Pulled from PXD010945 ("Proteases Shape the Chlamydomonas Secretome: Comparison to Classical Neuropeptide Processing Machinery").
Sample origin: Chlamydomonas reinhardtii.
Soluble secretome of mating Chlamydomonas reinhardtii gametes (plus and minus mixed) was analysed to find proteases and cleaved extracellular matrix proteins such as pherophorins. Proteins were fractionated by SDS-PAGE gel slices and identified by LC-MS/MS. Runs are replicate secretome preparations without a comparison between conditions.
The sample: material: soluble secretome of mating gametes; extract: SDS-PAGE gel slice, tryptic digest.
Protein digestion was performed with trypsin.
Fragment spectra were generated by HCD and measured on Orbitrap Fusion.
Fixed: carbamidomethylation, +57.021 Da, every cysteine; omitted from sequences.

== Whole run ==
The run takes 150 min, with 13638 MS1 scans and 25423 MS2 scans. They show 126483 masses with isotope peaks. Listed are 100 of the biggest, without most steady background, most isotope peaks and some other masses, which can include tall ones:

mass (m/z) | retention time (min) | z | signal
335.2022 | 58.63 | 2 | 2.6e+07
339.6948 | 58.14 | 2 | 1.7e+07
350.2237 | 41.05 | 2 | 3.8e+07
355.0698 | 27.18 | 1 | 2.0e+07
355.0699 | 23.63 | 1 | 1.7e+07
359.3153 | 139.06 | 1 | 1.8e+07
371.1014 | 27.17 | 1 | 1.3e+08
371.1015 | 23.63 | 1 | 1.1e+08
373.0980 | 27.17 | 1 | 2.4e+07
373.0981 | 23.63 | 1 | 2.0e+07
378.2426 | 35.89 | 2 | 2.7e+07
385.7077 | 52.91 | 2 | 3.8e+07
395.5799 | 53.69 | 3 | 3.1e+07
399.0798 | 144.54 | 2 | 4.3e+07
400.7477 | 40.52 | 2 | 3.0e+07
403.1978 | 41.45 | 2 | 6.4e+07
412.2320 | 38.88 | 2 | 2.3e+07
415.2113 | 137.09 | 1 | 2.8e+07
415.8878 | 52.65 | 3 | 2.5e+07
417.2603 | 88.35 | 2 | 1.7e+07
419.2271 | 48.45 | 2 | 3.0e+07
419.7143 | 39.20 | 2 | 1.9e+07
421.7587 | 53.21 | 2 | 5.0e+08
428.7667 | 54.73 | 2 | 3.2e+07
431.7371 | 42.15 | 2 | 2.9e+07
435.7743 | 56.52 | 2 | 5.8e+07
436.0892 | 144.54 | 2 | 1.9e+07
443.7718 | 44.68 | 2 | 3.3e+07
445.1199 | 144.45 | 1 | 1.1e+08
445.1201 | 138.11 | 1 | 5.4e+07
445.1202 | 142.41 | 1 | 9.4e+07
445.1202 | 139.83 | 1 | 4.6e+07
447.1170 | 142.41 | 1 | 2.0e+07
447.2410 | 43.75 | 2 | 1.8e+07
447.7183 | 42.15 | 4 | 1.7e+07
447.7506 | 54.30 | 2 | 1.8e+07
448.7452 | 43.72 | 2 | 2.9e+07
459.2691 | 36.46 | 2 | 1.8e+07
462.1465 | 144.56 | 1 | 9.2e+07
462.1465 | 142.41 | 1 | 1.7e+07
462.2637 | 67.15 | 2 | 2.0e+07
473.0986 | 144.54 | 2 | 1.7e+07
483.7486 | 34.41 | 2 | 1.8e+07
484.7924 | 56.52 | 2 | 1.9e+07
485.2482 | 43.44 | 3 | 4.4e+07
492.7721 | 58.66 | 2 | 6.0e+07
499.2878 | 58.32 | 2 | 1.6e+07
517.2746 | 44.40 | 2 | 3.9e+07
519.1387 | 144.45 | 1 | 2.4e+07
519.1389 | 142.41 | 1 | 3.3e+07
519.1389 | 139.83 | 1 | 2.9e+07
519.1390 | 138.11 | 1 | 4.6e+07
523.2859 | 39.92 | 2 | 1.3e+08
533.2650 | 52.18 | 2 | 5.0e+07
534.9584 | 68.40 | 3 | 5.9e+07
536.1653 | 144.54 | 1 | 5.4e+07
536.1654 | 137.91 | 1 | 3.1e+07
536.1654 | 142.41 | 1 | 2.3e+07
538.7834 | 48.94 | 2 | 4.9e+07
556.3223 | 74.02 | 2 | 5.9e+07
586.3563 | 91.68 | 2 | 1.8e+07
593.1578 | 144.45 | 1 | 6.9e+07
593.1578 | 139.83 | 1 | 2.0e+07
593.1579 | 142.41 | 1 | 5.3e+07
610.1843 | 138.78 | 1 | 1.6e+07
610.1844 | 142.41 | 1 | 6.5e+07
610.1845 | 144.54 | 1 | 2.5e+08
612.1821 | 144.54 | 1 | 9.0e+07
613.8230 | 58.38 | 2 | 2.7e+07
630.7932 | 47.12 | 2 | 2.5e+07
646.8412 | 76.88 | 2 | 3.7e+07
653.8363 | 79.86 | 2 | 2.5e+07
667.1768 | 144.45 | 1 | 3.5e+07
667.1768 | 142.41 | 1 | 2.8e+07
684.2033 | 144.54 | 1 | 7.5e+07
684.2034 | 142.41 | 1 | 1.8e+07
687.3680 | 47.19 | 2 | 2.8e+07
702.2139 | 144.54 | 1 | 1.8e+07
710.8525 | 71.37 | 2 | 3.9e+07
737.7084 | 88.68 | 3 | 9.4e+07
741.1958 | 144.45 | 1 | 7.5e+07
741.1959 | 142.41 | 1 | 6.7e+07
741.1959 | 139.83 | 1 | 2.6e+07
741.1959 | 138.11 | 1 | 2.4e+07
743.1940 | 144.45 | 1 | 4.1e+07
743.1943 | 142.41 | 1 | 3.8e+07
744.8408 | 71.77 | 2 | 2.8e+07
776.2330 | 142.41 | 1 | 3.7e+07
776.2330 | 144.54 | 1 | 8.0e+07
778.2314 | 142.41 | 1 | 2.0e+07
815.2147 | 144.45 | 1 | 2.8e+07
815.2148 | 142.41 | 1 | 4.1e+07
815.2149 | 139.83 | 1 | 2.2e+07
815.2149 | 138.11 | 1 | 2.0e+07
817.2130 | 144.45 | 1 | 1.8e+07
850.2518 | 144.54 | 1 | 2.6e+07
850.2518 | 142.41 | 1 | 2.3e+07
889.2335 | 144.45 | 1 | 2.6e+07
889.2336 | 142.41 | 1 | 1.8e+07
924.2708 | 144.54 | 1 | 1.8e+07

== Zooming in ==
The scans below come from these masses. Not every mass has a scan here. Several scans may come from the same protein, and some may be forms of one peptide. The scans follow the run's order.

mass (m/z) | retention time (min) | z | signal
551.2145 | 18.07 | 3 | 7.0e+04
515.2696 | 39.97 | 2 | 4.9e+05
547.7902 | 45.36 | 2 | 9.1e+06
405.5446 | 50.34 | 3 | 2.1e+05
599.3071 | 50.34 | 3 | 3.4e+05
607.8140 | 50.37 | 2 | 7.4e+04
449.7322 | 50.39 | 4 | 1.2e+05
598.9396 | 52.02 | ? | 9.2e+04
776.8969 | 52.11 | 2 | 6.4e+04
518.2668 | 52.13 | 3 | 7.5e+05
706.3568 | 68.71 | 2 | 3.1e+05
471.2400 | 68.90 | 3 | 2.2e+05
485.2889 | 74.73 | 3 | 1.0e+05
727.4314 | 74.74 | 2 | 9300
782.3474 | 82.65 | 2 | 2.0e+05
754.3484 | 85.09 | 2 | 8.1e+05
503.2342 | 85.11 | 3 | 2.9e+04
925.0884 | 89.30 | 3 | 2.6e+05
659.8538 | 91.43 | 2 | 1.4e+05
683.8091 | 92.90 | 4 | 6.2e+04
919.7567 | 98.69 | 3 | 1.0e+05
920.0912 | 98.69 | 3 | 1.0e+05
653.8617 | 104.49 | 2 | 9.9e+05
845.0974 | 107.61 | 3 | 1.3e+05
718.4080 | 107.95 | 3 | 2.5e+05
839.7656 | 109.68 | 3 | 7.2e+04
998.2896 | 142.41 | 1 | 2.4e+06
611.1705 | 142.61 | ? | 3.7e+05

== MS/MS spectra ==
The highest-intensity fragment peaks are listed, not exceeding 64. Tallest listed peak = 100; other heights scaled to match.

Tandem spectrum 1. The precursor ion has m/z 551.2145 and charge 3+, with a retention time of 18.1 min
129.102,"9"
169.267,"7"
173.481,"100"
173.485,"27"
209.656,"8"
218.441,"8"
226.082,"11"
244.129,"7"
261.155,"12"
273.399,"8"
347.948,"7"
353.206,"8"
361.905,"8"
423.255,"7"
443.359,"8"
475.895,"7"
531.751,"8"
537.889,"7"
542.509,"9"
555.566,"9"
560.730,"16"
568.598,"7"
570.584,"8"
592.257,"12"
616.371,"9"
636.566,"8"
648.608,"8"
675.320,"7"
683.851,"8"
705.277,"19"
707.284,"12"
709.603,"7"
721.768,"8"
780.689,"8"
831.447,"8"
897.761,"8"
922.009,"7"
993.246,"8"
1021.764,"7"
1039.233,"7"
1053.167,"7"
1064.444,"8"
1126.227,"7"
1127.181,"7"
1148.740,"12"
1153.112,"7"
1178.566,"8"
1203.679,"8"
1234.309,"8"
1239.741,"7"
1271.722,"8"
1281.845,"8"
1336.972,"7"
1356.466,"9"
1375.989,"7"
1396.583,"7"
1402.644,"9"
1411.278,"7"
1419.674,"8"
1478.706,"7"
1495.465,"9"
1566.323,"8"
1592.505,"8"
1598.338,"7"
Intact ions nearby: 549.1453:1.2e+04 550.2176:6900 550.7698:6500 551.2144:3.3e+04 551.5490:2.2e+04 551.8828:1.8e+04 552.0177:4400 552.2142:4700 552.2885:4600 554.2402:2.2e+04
Explained peaks:
560.730	y9²⁺
261.155	y2
707.284	y6
592.257	y5
226.082	b2-H2O
129.102	y1-H2O
244.129	y2-NH3
Possible peptides:
- ENCQHFEDSDENK, probability 90%

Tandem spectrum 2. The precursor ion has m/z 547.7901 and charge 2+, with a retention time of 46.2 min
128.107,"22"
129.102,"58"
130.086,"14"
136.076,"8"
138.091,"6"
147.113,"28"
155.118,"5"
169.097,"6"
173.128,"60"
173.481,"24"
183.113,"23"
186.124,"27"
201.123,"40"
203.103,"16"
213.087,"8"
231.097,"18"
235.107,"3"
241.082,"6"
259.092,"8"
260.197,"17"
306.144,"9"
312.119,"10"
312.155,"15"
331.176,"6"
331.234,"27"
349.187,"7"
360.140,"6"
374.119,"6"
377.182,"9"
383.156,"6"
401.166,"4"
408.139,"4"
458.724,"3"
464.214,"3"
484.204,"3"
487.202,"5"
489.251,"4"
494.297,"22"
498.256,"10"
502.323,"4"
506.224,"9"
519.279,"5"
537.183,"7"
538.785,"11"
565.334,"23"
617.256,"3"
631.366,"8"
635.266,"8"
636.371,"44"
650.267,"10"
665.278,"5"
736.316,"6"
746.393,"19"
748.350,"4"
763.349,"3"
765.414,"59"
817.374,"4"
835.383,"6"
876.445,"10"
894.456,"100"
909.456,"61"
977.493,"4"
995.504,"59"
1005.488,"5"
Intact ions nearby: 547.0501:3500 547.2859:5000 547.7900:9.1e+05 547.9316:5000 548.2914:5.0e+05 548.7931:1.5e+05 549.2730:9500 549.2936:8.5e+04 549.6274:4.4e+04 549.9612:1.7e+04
Explained peaks:
894.456	y8
173.128	a2
995.504	y9
765.414	y7
129.102	y1-H2O
636.371	y6
201.123	b2
147.113	y1
331.234	y3
183.113	b2-H2O
565.334	y5
494.297	y4
231.097	internal TE
260.197	y2
203.103	internal TE-CO
312.155	b3-H2O
130.086	y1-NH3
538.785	parent-H2O²⁺
498.256	y9²⁺
876.445	y8-H2O
377.182	internal AAYA
306.144	internal AAY
259.092	internal EE
136.076	imm. Y
213.087	internal TE-H2O
241.082	internal EE-H2O
835.383	b8
360.140	internal TEE
977.493	y9-H2O
489.251	y9-H2O²⁺
401.166	internal EEAA
817.374	b8-H2O
235.107	internal AY
Possible peptides:
- VTEEAAYAIK, probability 99%

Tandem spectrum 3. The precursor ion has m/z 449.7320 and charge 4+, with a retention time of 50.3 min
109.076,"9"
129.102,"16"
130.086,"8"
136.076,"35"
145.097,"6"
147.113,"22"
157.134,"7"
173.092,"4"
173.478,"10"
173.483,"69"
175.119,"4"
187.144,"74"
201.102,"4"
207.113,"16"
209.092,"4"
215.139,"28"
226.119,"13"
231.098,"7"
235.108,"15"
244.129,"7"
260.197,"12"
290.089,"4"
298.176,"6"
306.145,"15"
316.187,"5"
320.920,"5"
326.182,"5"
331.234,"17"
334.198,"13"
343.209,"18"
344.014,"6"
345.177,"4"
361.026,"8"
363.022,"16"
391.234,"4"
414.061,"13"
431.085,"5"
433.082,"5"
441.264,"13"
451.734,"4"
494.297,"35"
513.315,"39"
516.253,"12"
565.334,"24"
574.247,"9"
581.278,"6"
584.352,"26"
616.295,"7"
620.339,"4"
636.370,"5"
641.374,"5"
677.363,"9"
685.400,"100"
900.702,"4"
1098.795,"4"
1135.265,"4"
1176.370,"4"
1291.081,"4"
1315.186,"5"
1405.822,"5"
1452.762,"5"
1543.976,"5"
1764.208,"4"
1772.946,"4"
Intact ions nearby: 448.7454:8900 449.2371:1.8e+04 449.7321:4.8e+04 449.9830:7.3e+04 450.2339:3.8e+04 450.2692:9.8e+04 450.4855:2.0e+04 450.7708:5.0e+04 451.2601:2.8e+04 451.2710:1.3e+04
Against scan 2, the neutral mass is about 701.33 Da heavier. Shared peaks include that scan's y1, y2, y3, y4, y5 and y6.
Explained peaks:
494.297	y4
136.076	imm. Y
565.334	y5
147.113	y1
331.234	y3
129.102	y1-H2O
306.145	internal AAY
226.119	b2-H2O
260.197	y2
516.253	b9²⁺
574.247	b5
130.086	y1-NH3
616.295	b11²⁺
244.129	b2
636.370	y6
173.092	b3²⁺
345.177	b3
451.734	b8²⁺
Possible peptides:
- DKTNDKVTEEAAYAIK, probability 99%
Probably mixed in: TLTAGLPAR (2+, m/z 450.27): y1 175.119, b2 215.139, b3 316.187, y3 343.209, y5 513.315, y6 584.352, y7 685.400

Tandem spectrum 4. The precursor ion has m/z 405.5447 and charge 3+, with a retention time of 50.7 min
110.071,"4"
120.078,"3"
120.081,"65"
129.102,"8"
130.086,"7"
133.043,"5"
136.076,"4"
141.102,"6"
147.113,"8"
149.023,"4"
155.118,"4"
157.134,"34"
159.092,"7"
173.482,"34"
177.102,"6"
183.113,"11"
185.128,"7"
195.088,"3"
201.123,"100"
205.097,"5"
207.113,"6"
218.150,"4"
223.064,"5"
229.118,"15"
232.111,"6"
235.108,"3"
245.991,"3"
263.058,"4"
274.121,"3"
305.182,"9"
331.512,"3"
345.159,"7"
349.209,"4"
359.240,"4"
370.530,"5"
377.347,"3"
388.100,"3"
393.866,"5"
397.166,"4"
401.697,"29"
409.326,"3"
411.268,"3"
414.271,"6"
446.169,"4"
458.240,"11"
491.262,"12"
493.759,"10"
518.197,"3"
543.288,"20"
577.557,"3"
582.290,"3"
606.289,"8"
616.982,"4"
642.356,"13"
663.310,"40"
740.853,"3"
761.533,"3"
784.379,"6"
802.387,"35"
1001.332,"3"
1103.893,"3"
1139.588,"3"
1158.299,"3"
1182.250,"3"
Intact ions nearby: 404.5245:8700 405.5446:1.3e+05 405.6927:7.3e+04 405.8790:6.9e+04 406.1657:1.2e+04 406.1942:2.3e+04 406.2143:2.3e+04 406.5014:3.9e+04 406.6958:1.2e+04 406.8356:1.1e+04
Explained peaks:
201.123	a2
802.387	y7
401.697	y7²⁺
543.288	y5
229.118	b2
642.356	y6
458.240	y8²⁺
493.759	y9²⁺
129.102	y1-H2O
147.113	y1
130.086	y1-NH3
345.159	internal AIC
784.379	y7-H2O
133.043	imm. C(cam)
349.209	y3
397.166	internal CVH
110.071	imm. H
Possible peptides:
- DLAICVHGTTK, probability 99%

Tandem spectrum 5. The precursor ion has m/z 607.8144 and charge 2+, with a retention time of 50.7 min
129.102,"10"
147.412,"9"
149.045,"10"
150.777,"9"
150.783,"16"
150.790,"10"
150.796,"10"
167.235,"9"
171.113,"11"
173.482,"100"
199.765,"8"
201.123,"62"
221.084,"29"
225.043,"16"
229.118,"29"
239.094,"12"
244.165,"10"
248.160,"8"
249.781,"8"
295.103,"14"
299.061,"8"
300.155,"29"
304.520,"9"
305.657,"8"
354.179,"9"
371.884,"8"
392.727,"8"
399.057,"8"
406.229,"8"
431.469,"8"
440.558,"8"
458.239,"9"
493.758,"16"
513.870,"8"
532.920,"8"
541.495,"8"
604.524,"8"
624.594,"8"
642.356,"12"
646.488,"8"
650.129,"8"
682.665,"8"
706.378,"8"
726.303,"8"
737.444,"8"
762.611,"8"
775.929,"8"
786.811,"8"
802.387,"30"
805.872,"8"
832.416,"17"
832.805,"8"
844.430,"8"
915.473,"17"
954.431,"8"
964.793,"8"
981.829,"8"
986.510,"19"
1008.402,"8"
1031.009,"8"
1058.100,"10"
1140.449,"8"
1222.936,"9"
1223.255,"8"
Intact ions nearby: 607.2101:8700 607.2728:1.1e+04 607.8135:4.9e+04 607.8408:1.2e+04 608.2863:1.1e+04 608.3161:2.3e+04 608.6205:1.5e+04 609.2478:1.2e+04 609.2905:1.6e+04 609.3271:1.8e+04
The same neutral mass as scan 4, at another charge and at about the same time. Recurring here: scan 4's b2, y6, y7, y8²⁺ and y9²⁺.
Explained peaks:
201.123	a2
802.387	y7
229.118	b2
300.155	b3
986.510	y9
915.473	y8
493.758	y9²⁺
642.356	y6
129.102	y1-H2O
458.239	y8²⁺
406.229	y4
248.160	y2
Possible peptides:
- DLAICVHGTTK, probability 99%

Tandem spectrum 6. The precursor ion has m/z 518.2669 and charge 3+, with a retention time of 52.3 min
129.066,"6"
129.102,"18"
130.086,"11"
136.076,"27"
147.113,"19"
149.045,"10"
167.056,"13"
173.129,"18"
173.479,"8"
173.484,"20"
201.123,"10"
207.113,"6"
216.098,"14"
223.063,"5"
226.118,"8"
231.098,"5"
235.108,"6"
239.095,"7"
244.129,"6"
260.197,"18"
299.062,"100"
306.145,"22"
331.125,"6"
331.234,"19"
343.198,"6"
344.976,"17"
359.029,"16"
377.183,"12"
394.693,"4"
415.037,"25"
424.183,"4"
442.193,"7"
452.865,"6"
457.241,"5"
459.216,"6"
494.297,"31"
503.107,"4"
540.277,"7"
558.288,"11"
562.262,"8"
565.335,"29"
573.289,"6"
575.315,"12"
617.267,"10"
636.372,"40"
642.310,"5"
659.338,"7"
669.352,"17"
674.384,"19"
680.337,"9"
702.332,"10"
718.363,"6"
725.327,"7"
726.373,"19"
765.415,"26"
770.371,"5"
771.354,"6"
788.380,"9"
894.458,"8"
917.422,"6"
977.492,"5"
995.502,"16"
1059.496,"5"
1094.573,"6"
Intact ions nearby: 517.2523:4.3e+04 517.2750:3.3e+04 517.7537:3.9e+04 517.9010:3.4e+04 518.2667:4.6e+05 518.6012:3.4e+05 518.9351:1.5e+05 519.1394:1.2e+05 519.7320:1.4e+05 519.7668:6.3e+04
Against scan 3, this peptide measures about 243.12 Da lighter. The peaks in common include that scan's y1, y2, y3, y4, y5 and y6. Moved by the same mass, divided by the ion's charge: that scan's b5 to 331.125 (b3 here), b9²⁺ to 394.693 (b7²⁺ here).
Explained peaks:
636.372	y6
494.297	y4
565.335	y5
136.076	imm. Y
765.415	y7
306.145	internal AAY
331.234	y3
726.373	y13²⁺
147.113	y1
129.102	y1-H2O
260.197	y2
173.129	internal VT-CO
669.352	y12²⁺
995.502	y9
216.098	b2
377.183	internal AAYA
558.288	b5
130.086	y1-NH3
201.123	internal VT
788.380	b7
894.458	y8
659.338	b6
540.277	b5-H2O
442.193	b4-NH3
235.108	internal AY
244.129	internal DK
207.113	internal AY-CO
343.198	internal DKV
917.422	b8
1094.573	y10
331.125	b3
771.354	b7-NH3
459.216	b4
770.371	b7-H2O
1059.496	b10
457.241	internal NDKV
977.492	y9-H2O
231.098	internal TE
642.310	b6-NH3
394.693	b7²⁺
Possible peptides:
- TNDKVTEEAAYAIK, probability 99%

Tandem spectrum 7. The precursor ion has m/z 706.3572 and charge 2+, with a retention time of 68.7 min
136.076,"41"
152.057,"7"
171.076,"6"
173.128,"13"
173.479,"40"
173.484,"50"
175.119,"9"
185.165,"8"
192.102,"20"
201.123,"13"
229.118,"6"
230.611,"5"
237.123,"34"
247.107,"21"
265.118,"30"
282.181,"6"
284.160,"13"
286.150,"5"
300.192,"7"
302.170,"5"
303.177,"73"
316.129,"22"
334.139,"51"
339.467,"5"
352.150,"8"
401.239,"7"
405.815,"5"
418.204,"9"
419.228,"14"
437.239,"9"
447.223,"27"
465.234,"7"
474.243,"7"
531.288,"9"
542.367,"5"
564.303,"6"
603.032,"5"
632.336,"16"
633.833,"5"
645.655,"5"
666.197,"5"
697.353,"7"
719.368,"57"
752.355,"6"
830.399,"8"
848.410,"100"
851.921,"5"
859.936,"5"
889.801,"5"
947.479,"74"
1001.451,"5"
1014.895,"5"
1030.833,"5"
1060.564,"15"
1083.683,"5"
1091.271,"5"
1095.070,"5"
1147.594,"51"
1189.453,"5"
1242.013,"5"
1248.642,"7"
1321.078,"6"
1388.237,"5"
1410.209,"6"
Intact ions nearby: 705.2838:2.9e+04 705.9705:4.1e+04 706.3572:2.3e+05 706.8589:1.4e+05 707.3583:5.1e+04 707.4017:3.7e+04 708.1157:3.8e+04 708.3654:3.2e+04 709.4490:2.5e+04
Explained peaks:
848.410	y7
947.479	y8
303.177	y2
719.368	y6
1147.594	y10
334.139	b3-H2O
136.076	imm. Y
237.123	a2
265.118	b2
447.223	b4-H2O
247.107	b2-H2O
632.336	y5
1060.564	y9
173.128	internal SL-CO
201.123	internal SL
284.160	internal TSL-H2O
531.288	y4
418.204	y3
175.119	y1
437.239	a4
352.150	b3
830.399	y7-H2O
474.243	y8²⁺
1248.642	y11
300.192	internal SLV
697.353	parent-H2O²⁺
401.239	internal TSLV
465.234	b4
229.118	internal VE
564.303	b5
282.181	internal SLV-H2O
286.150	y2-NH3
302.170	internal TSL
Possible peptides:
- YTSLVESTIDQR, probability 99%

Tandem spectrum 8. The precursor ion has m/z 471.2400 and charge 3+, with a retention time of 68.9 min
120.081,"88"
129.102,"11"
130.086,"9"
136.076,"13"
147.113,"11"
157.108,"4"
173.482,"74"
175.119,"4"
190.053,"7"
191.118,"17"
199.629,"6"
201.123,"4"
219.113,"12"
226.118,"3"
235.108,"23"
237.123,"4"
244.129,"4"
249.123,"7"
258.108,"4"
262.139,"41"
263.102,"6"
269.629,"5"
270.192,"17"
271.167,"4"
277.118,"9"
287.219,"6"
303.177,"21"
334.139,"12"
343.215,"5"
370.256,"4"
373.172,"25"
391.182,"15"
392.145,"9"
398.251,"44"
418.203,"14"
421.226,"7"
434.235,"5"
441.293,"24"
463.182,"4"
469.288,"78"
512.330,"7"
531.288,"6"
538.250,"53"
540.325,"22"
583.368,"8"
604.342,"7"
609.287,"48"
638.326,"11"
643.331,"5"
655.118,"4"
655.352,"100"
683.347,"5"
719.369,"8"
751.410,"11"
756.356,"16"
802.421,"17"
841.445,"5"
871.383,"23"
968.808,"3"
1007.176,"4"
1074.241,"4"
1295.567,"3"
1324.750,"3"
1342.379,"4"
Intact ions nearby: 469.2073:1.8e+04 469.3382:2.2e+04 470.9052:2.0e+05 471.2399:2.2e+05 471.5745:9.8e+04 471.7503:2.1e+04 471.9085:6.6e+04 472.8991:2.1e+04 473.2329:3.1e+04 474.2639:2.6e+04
Explained peaks:
655.352	b6
120.081	imm. F
469.288	b4
538.250	y4
609.287	y5
398.251	b3
262.139	y2
373.172	y3-H2O
441.293	a4
871.383	y7
235.108	internal DF-CO
540.325	b5
270.192	b2
802.421	b7
191.118	b3-NH3²⁺
756.356	y6
391.182	y3
219.113	internal FA
334.139	internal ADF
638.326	b6-NH3
129.102	y1-H2O
147.113	y1
130.086	y1-NH3
277.118	internal FE
392.145	internal FED
512.330	a5
249.123	internal FE-CO
199.629	b3²⁺
263.102	internal DF
269.629	y4²⁺
244.129	y2-H2O
463.182	internal AFED
370.256	a3
258.108	internal AAD
Possible peptides:
- RIQAADFAFEDK at M+1, probability 90%

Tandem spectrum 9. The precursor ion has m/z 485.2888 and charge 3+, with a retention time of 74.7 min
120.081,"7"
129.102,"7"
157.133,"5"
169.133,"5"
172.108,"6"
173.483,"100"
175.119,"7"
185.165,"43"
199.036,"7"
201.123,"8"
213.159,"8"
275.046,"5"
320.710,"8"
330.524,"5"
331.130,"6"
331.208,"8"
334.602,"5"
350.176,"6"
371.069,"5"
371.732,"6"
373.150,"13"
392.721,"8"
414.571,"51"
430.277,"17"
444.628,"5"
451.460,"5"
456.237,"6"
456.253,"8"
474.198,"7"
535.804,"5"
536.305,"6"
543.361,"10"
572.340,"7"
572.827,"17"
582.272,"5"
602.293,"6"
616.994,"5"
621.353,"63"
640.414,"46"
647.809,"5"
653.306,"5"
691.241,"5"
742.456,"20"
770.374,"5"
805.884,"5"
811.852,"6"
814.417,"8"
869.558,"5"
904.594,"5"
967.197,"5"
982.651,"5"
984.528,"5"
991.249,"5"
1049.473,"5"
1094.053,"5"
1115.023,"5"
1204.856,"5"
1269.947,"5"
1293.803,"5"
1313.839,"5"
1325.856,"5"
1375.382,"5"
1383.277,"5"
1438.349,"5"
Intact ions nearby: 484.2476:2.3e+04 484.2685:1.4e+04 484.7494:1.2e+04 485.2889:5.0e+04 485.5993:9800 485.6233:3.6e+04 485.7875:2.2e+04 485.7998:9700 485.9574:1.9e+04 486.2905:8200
Explained peaks:
621.353	y11²⁺
414.571	y11³⁺
640.414	y6
185.165	a2
430.277	y4
572.827	y10²⁺
373.150	internal PGW[Dioxidation]
543.361	y5
331.208	y3
456.253	b8²⁺
320.710	y6²⁺
213.159	b2
175.119	y1
474.198	internal PGW[Dioxidation]T
602.293	internal PGW[Dioxidation]TK
536.305	y9-NH3²⁺ M+1
535.804	y9-NH3²⁺
869.558	y8
Possible peptides:
- LVPGW[Dioxidation]TKPIVVGR, probability 90%

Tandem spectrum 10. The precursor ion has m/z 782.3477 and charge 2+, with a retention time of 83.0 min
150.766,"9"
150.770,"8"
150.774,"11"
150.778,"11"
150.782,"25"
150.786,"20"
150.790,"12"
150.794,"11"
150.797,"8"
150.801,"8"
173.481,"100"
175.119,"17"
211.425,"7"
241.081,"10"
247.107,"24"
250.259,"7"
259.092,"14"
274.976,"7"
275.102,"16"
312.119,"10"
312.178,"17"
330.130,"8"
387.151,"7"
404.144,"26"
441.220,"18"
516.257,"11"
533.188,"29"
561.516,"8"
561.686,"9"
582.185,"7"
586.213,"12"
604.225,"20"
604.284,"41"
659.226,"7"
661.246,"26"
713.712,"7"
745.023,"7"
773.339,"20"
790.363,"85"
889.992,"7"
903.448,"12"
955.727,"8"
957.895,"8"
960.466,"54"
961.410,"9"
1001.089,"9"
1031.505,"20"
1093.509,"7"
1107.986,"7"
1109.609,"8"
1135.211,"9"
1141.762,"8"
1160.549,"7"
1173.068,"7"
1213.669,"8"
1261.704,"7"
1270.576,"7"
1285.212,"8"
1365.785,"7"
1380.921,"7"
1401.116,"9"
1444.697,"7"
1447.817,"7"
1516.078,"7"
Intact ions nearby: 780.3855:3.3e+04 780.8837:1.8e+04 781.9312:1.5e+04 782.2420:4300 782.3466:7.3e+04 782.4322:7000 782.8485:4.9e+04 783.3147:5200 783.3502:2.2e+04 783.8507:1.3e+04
Explained peaks:
790.363	y5
960.466	y7
604.284	y4
533.188	b4
661.246	b6
404.144	b3
247.107	a2
773.339	parent-H2O²⁺
1031.505	y8
604.225	b5
441.220	y3
312.178	y2
175.119	y1
275.102	b2
259.092	internal EE
903.448	y6
586.213	b5-H2O
516.257	y8²⁺
241.081	internal EE-H2O
312.119	internal EEA-H2O
330.130	internal EEA
1160.549	y9
387.151	internal EEAG
Possible peptides:
- [Gln->pyro-Glu]-QYEEAGIWYEHR, probability 99%

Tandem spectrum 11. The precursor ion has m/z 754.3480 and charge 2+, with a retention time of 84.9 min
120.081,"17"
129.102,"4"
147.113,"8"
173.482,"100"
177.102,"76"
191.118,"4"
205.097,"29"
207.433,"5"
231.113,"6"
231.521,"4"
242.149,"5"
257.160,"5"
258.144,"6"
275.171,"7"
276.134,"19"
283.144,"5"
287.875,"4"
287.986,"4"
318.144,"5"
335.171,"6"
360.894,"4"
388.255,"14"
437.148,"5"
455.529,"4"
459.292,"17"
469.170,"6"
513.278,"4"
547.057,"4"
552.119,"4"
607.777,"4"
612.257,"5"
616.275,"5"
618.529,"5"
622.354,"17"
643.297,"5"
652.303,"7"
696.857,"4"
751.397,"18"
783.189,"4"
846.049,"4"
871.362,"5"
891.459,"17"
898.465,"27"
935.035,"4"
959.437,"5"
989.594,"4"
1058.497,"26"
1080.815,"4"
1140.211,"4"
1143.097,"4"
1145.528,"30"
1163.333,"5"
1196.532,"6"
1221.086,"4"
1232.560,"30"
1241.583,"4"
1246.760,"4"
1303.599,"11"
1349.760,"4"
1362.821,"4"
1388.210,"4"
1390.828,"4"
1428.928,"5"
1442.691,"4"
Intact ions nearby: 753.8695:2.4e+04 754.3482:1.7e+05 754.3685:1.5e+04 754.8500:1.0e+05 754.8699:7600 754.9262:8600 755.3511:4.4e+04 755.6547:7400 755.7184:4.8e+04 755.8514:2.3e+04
Explained peaks:
177.102	a2
1145.528	y9
1232.560	y10
205.097	b2
898.465	y7
1058.497	y8
276.134	b3
751.397	y6
622.354	y5
459.292	y4
120.081	imm. F
388.255	y3
1303.599	y11
147.113	y1
652.303	y11²⁺
275.171	y2
258.144	y2-NH3
437.148	internal CFE
643.297	y11-H2O²⁺
242.149	internal LQ
257.160	y2-H2O
607.777	y10-H2O²⁺
129.102	y1-H2O
Possible peptides:
- GFASSCFEYALQK, probability 99%

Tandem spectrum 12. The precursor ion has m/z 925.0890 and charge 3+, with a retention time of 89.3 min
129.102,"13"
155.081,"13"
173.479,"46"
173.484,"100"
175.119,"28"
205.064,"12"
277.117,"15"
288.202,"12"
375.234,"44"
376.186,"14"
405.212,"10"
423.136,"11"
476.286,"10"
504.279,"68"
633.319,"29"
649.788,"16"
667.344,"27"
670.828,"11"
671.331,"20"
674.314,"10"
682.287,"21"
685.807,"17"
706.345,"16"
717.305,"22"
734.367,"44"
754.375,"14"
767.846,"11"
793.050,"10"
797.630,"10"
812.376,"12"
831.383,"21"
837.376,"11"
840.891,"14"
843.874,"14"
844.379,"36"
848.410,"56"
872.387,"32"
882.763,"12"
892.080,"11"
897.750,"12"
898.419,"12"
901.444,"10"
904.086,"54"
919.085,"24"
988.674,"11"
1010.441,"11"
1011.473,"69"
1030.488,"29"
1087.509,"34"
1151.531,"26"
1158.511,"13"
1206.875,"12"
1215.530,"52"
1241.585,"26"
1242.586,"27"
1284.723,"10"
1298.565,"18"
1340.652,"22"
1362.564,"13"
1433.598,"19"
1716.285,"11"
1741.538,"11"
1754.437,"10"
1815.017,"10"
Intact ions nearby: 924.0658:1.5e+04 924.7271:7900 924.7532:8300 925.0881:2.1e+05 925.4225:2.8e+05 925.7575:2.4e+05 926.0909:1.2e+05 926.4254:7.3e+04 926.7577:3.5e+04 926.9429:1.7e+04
Explained peaks:
1011.473	y8
504.279	b4
848.410	y7
1215.530	y10
734.367	y6
375.234	y3
1087.509	b9
872.387	y16²⁺
633.319	y5
1030.488	b8
175.119	y1
667.344	b5
1242.586	b11 M+1
1151.531	y10-CH4SO
1241.585	b11
919.085	parent-H2O³⁺
1340.652	b12
717.305	y12²⁺
831.383	y7-NH3
1433.598	y12
1298.565	y11-CH4SO
706.345	b13²⁺
277.117	internal FE
843.874	y15²⁺
754.375	b6
376.186	internal FEV
1158.511	y9
155.081	internal GP
1362.564	y11
205.064	internal M[Oxidation]G
288.202	y2
423.136	internal AM[Oxidation]GM[Oxidation]
670.828	b12²⁺
1010.441	y18²⁺
476.286	a4
405.212	b3
901.444	b7
Possible peptides:
- KFEVYSFEGPGVAM[Oxidation]GM[Oxidation]YNTEESIR, probability 99%

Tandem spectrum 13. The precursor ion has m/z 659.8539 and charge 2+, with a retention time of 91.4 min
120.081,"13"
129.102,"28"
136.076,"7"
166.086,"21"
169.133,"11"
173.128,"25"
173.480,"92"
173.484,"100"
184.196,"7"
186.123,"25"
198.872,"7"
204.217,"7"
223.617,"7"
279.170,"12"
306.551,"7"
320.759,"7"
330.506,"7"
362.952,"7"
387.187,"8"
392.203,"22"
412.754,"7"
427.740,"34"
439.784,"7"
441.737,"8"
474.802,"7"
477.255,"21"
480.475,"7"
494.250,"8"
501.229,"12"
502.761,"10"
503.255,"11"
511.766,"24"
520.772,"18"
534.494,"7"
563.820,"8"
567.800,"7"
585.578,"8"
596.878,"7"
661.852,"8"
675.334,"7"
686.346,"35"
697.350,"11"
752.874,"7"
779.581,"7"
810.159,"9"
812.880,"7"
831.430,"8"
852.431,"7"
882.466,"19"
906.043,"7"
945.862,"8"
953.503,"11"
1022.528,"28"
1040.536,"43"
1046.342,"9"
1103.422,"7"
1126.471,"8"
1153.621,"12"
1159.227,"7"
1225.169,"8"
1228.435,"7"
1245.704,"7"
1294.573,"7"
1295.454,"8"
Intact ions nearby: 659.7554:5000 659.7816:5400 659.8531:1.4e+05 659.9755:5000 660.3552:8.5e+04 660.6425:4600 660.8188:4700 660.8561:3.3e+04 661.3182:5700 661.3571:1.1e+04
Explained peaks:
1040.536	b11
686.346	b7
1022.528	b11-H2O
186.123	b2
511.766	b11-H2O²⁺
392.203	b8²⁺
477.255	b10²⁺
166.086	y1
882.466	b9
520.772	b11²⁺
120.081	imm. F
279.170	y2
501.229	internal PTSTN
1153.621	b12
953.503	b10
387.187	internal PTST
831.430	y8-NH3
441.737	b9²⁺
Possible peptides:
- GKPTSTNPVASIF, probability 99%

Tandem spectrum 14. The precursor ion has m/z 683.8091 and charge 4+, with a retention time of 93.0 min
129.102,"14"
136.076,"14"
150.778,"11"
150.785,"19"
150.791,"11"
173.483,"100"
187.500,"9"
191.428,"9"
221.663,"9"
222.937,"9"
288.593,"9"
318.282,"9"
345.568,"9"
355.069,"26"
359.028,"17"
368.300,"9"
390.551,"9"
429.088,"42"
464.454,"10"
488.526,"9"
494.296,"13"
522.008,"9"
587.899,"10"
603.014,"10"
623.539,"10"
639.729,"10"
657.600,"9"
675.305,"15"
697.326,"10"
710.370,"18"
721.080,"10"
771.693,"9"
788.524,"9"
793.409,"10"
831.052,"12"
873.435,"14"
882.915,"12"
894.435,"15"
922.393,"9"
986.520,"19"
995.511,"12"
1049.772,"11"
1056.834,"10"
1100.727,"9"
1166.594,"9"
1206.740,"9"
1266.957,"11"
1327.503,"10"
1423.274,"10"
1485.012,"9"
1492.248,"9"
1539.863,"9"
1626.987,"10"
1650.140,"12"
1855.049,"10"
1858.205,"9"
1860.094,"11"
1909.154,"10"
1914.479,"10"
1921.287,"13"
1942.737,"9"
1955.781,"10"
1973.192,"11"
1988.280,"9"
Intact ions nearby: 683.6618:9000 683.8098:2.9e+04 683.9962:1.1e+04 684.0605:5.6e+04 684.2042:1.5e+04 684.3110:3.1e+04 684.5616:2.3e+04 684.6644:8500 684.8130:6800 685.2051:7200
Explained peaks:
986.520	y8
710.370	y6
894.435	y15²⁺
873.435	y7
136.076	imm. Y
129.102	y1-H2O
494.296	y4
793.409	y13²⁺
Possible peptides:
- ENCQHFEDSDENKLIYTDIFSK, probability 90%

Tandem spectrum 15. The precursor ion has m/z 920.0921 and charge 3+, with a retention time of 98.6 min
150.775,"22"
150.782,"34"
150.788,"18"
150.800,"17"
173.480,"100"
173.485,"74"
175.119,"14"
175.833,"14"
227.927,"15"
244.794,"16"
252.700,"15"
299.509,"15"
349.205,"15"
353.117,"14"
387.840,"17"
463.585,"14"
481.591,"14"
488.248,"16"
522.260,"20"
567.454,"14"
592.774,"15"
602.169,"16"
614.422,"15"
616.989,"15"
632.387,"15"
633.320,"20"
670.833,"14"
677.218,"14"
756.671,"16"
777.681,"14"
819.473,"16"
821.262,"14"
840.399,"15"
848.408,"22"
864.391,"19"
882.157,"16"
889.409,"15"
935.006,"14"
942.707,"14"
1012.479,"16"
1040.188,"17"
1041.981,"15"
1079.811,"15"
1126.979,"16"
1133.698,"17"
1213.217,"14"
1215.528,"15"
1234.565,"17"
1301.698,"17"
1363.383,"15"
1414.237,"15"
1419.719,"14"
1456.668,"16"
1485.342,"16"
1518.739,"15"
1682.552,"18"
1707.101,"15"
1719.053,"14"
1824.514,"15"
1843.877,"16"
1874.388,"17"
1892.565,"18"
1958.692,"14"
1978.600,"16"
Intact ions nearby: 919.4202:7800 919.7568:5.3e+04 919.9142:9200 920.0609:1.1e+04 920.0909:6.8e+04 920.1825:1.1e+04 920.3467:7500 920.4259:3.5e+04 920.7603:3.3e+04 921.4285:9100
Explained peaks:
848.408	y7
633.320	y5
864.391	y16²⁺
1012.479	b8-H2O
1215.528	y10
670.833	b12²⁺
175.119	y1
Possible peptides:
- KFEVYSFEGPGVAMGM[Oxidation]YNTEESIR at M+1, probability 80%

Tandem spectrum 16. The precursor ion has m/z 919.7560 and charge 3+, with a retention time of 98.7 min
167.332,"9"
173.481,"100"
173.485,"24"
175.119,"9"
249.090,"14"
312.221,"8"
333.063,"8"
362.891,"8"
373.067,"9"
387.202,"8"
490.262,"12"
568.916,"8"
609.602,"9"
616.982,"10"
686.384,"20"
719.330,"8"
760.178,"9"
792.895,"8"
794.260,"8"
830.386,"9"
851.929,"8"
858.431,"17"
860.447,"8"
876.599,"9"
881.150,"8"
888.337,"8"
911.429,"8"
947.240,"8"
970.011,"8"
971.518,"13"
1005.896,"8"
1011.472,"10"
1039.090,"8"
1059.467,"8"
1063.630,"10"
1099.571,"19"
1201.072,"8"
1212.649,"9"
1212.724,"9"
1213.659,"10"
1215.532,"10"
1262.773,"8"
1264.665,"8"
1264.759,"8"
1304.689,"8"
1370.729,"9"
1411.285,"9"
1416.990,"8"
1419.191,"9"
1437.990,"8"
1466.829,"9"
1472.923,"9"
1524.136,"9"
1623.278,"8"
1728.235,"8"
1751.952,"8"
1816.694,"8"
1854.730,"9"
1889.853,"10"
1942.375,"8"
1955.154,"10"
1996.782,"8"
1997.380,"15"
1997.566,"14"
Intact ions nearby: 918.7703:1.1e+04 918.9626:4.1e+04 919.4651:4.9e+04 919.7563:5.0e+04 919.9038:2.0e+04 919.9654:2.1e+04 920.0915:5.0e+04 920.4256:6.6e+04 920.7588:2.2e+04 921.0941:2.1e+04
Relative to scan 12, the neutral mass is about 16.00 Da lighter. Shared peaks include scan 12's y1, y8 and y10.
Explained peaks:
1011.472	y8
1215.532	y10
175.119	y1
830.386	y7-H2O
387.202	b3-H2O
Possible peptides:
- KFEVYSFEGPGVAMGM[Oxidation]YNTEESIR, probability 55%

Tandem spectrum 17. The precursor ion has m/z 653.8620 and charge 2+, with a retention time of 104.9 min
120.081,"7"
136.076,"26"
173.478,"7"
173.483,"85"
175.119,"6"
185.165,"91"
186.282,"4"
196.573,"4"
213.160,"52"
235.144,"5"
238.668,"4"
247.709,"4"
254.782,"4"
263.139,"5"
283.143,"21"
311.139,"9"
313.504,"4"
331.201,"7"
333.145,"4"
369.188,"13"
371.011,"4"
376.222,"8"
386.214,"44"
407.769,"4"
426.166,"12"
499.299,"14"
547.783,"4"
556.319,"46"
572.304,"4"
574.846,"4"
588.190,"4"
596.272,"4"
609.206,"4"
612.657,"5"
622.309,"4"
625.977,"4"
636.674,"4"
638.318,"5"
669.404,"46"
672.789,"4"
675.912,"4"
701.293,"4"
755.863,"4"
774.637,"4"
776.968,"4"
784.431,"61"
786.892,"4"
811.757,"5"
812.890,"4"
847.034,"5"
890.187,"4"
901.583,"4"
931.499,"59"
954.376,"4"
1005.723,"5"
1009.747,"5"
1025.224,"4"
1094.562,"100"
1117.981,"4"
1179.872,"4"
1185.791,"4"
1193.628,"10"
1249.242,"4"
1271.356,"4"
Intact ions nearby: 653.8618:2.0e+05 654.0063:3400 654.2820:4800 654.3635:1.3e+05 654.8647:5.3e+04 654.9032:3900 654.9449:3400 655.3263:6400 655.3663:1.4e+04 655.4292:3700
Explained peaks:
1094.562	y9
185.165	a2
784.431	y7
931.499	y8
213.160	b2
669.404	y6
556.319	y5
386.214	y3
136.076	imm. Y
283.143	internal YF-CO
499.299	y4
369.188	y3-NH3
426.166	internal YFD
1193.628	y10
311.139	internal YF
376.222	b3
120.081	imm. F
175.119	y1
263.139	internal VY
235.144	internal VY-CO
638.318	b5
547.783	y9²⁺
Possible peptides:
- IVYFDLGLPNR, probability 99%

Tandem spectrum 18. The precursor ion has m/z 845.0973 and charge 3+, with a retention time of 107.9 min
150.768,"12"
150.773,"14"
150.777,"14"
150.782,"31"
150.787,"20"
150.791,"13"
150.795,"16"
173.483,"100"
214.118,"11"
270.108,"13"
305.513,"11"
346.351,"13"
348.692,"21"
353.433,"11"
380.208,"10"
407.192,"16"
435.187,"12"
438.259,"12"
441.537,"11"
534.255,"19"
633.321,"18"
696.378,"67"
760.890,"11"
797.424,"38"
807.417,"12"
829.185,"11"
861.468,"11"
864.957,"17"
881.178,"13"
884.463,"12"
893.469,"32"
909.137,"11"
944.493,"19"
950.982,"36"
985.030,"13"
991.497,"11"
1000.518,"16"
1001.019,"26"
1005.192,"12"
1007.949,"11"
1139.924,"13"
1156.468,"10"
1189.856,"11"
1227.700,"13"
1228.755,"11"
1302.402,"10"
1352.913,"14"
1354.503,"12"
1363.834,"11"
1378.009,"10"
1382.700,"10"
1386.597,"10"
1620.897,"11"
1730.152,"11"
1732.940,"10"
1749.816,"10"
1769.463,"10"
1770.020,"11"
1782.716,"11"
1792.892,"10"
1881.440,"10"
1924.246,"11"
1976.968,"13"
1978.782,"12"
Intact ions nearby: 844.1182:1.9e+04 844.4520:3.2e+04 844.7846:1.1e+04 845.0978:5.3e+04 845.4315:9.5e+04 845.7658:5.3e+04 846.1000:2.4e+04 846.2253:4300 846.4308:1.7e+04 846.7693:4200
Explained peaks:
696.378	y8
797.424	y9
950.982	y19²⁺
893.469	y18²⁺
1001.019	y20²⁺ M+1
348.692	y8²⁺
534.255	b5
944.493	y10
633.321	b6
864.957	y17²⁺
407.192	a4
1000.518	y20²⁺
270.108	b3-H2O
435.187	b4
884.463	y18-H2O²⁺
861.468	y18-CH4SO²⁺
Possible peptides:
- ATDFVVDGPGKLEM[Oxidation]IFTPAAGGAPR, probability 90%

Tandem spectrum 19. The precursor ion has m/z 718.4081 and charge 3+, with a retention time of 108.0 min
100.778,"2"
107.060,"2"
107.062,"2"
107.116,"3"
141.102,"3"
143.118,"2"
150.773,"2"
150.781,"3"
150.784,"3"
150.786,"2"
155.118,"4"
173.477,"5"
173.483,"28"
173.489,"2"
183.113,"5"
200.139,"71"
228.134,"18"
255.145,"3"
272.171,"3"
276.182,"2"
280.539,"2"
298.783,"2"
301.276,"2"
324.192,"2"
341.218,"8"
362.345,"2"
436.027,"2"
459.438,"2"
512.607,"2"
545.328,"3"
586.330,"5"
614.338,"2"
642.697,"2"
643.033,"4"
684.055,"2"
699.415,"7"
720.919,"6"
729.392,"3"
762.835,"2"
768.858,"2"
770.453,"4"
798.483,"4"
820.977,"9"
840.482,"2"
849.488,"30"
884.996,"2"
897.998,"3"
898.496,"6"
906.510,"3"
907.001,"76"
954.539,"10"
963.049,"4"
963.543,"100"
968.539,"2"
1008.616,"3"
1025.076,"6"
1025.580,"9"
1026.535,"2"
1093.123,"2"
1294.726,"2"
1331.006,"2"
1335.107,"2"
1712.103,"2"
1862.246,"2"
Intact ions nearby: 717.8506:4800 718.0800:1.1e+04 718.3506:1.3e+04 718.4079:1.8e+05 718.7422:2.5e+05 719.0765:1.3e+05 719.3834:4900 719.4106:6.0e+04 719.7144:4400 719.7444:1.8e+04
Explained peaks:
963.543	y17²⁺
907.001	y16²⁺
200.139	a2
849.488	y15²⁺
228.134	b2
954.539	y17-H2O²⁺
820.977	y14²⁺
341.218	b3
699.415	y6
720.919	y12²⁺
898.496	y16-NH3²⁺
586.330	y5
798.483	y7
643.033	y17³⁺ M+1
770.453	y13²⁺
255.145	y2-NH3
1008.616	y9
272.171	y2
897.998	y16-H2O²⁺
642.697	y17³⁺
324.192	b3-NH3
840.482	y15-H2O²⁺
Possible peptides:
- NILN[Deamidated]GTVFREPIVISNIPR, probability 99%

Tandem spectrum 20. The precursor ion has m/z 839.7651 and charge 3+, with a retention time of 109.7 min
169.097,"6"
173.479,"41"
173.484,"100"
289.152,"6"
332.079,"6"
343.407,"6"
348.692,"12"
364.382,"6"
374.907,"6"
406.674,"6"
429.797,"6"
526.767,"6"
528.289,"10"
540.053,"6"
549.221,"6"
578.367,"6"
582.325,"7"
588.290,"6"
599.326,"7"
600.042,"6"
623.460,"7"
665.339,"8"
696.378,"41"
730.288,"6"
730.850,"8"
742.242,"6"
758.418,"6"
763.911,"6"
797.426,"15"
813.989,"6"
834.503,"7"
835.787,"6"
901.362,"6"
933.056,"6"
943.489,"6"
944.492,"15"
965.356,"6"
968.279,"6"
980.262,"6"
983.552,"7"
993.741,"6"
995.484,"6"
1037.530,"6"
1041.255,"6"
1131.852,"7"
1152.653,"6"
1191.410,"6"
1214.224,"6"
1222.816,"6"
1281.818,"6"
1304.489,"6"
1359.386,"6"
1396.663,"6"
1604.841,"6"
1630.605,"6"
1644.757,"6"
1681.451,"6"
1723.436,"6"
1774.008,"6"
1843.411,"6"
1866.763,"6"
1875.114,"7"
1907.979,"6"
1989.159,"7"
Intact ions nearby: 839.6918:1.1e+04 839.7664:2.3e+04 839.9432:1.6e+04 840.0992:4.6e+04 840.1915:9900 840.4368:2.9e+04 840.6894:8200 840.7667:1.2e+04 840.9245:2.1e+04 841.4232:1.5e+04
Compared with scan 18, this peptide measures about 16.00 Da lighter. Recurring here: that scan's y8, y8²⁺, y9 and y10.
Explained peaks:
696.378	y8
944.492	y10
797.426	y9
348.692	y8²⁺
528.289	y6
730.850	b14²⁺
665.339	b13²⁺
599.326	y7
Possible peptides:
- ATDFVVDGPGKLEMIFTPAAGGAPR, probability 90%

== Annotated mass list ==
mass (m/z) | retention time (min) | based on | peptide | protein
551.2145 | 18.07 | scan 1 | ENCQHFEDSDENK | ADP-ribosylation factor-like protein 2-binding protein (A0A2K3CNH1)
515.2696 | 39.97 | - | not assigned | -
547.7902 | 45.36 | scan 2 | VTEEAAYAIK | Isocitrate dehydrogenase [NADP] (A0A2K3DTT8)
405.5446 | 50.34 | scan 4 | DLAICVHGTTK | Isocitrate dehydrogenase [NADP] (A0A2K3DTT8)
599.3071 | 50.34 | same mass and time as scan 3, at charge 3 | DKTNDKVTEEAAYAIK | Isocitrate dehydrogenase [NADP] (A0A2K3DTT8)
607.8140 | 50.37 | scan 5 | DLAICVHGTTK | Isocitrate dehydrogenase [NADP] (A0A2K3DTT8)
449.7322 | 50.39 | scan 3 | DKTNDKVTEEAAYAIK | Isocitrate dehydrogenase [NADP] (A0A2K3DTT8)
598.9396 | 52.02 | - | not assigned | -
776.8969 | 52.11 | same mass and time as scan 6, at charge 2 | TNDKVTEEAAYAIK | Isocitrate dehydrogenase [NADP] (A0A2K3DTT8)
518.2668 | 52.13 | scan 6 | TNDKVTEEAAYAIK | Isocitrate dehydrogenase [NADP] (A0A2K3DTT8)
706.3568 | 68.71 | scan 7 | YTSLVESTIDQR | ADP-ribosylation factor-like protein 2-binding protein (A0A2K3CNH1)
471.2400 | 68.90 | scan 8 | RIQAADFAFEDK at M+1 | 3'(2'),5'-bisphosphate nucleotidase 1 (A0A2K3DHQ7)
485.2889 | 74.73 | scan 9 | LVPGW[Dioxidation]TKPIVVGR | Isocitrate dehydrogenase [NADP] (A0A2K3DTT8)
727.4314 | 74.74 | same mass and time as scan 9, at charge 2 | LVPGW[Dioxidation]TKPIVVGR | Isocitrate dehydrogenase [NADP] (A0A2K3DTT8)
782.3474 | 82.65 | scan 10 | [Gln->pyro-Glu]-QYEEAGIWYEHR | Isocitrate dehydrogenase [NADP] (A0A2K3DTT8)
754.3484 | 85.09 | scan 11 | GFASSCFEYALQK | Isocitrate dehydrogenase [NADP] (A0A2K3DTT8)
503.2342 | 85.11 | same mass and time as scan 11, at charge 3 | GFASSCFEYALQK | Isocitrate dehydrogenase [NADP] (A0A2K3DTT8)
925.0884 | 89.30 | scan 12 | KFEVYSFEGPGVAM[Oxidation]GM[Oxidation]YNTEESIR | Isocitrate dehydrogenase [NADP] (A0A2K3DTT8)
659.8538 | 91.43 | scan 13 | GKPTSTNPVASIF | Isocitrate dehydrogenase [NADP] (A0A2K3DTT8)
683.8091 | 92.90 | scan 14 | ENCQHFEDSDENKLIYTDIFSK | ADP-ribosylation factor-like protein 2-binding protein (A0A2K3CNH1)
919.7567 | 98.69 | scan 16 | KFEVYSFEGPGVAMGM[Oxidation]YNTEESIR (uncertain) | Isocitrate dehydrogenase [NADP] (A0A2K3DTT8), if the peptide is right
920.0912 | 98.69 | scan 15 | KFEVYSFEGPGVAMGM[Oxidation]YNTEESIR at M+1 (uncertain) | Isocitrate dehydrogenase [NADP] (A0A2K3DTT8), if the peptide is right
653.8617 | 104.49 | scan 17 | IVYFDLGLPNR | Isocitrate dehydrogenase [NADP] (A0A2K3DTT8)
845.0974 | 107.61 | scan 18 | ATDFVVDGPGKLEM[Oxidation]IFTPAAGGAPR | Isocitrate dehydrogenase [NADP] (A0A2K3DTT8)
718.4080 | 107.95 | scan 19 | NILN[Deamidated]GTVFREPIVISNIPR | Isocitrate dehydrogenase [NADP] (A0A2K3DTT8)
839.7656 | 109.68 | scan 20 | ATDFVVDGPGKLEMIFTPAAGGAPR | Isocitrate dehydrogenase [NADP] (A0A2K3DTT8)
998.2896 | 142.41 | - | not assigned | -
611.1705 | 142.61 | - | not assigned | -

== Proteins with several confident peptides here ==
- Scans 1, 7 and 14: 3 peptides of ADP-ribosylation factor-like protein 2-binding protein (CHLRE_19g751247v5, A0A2K3CNH1). These scans cover residues 64-97 of its 202 residues.
- Scans 2, 3, 4, 5, 6, 9, 10, 11, 12, 13, 17, 18, 19 and 20: 12 peptides of Isocitrate dehydrogenase [NADP] (CHLRE_04g214500v5, A0A2K3DTT8). These scans cover residues 70-96, 132-163, 172-233, 268-279, 352-364 and 405-415 of its 443 residues. Scans 15 and 16 may belong here too.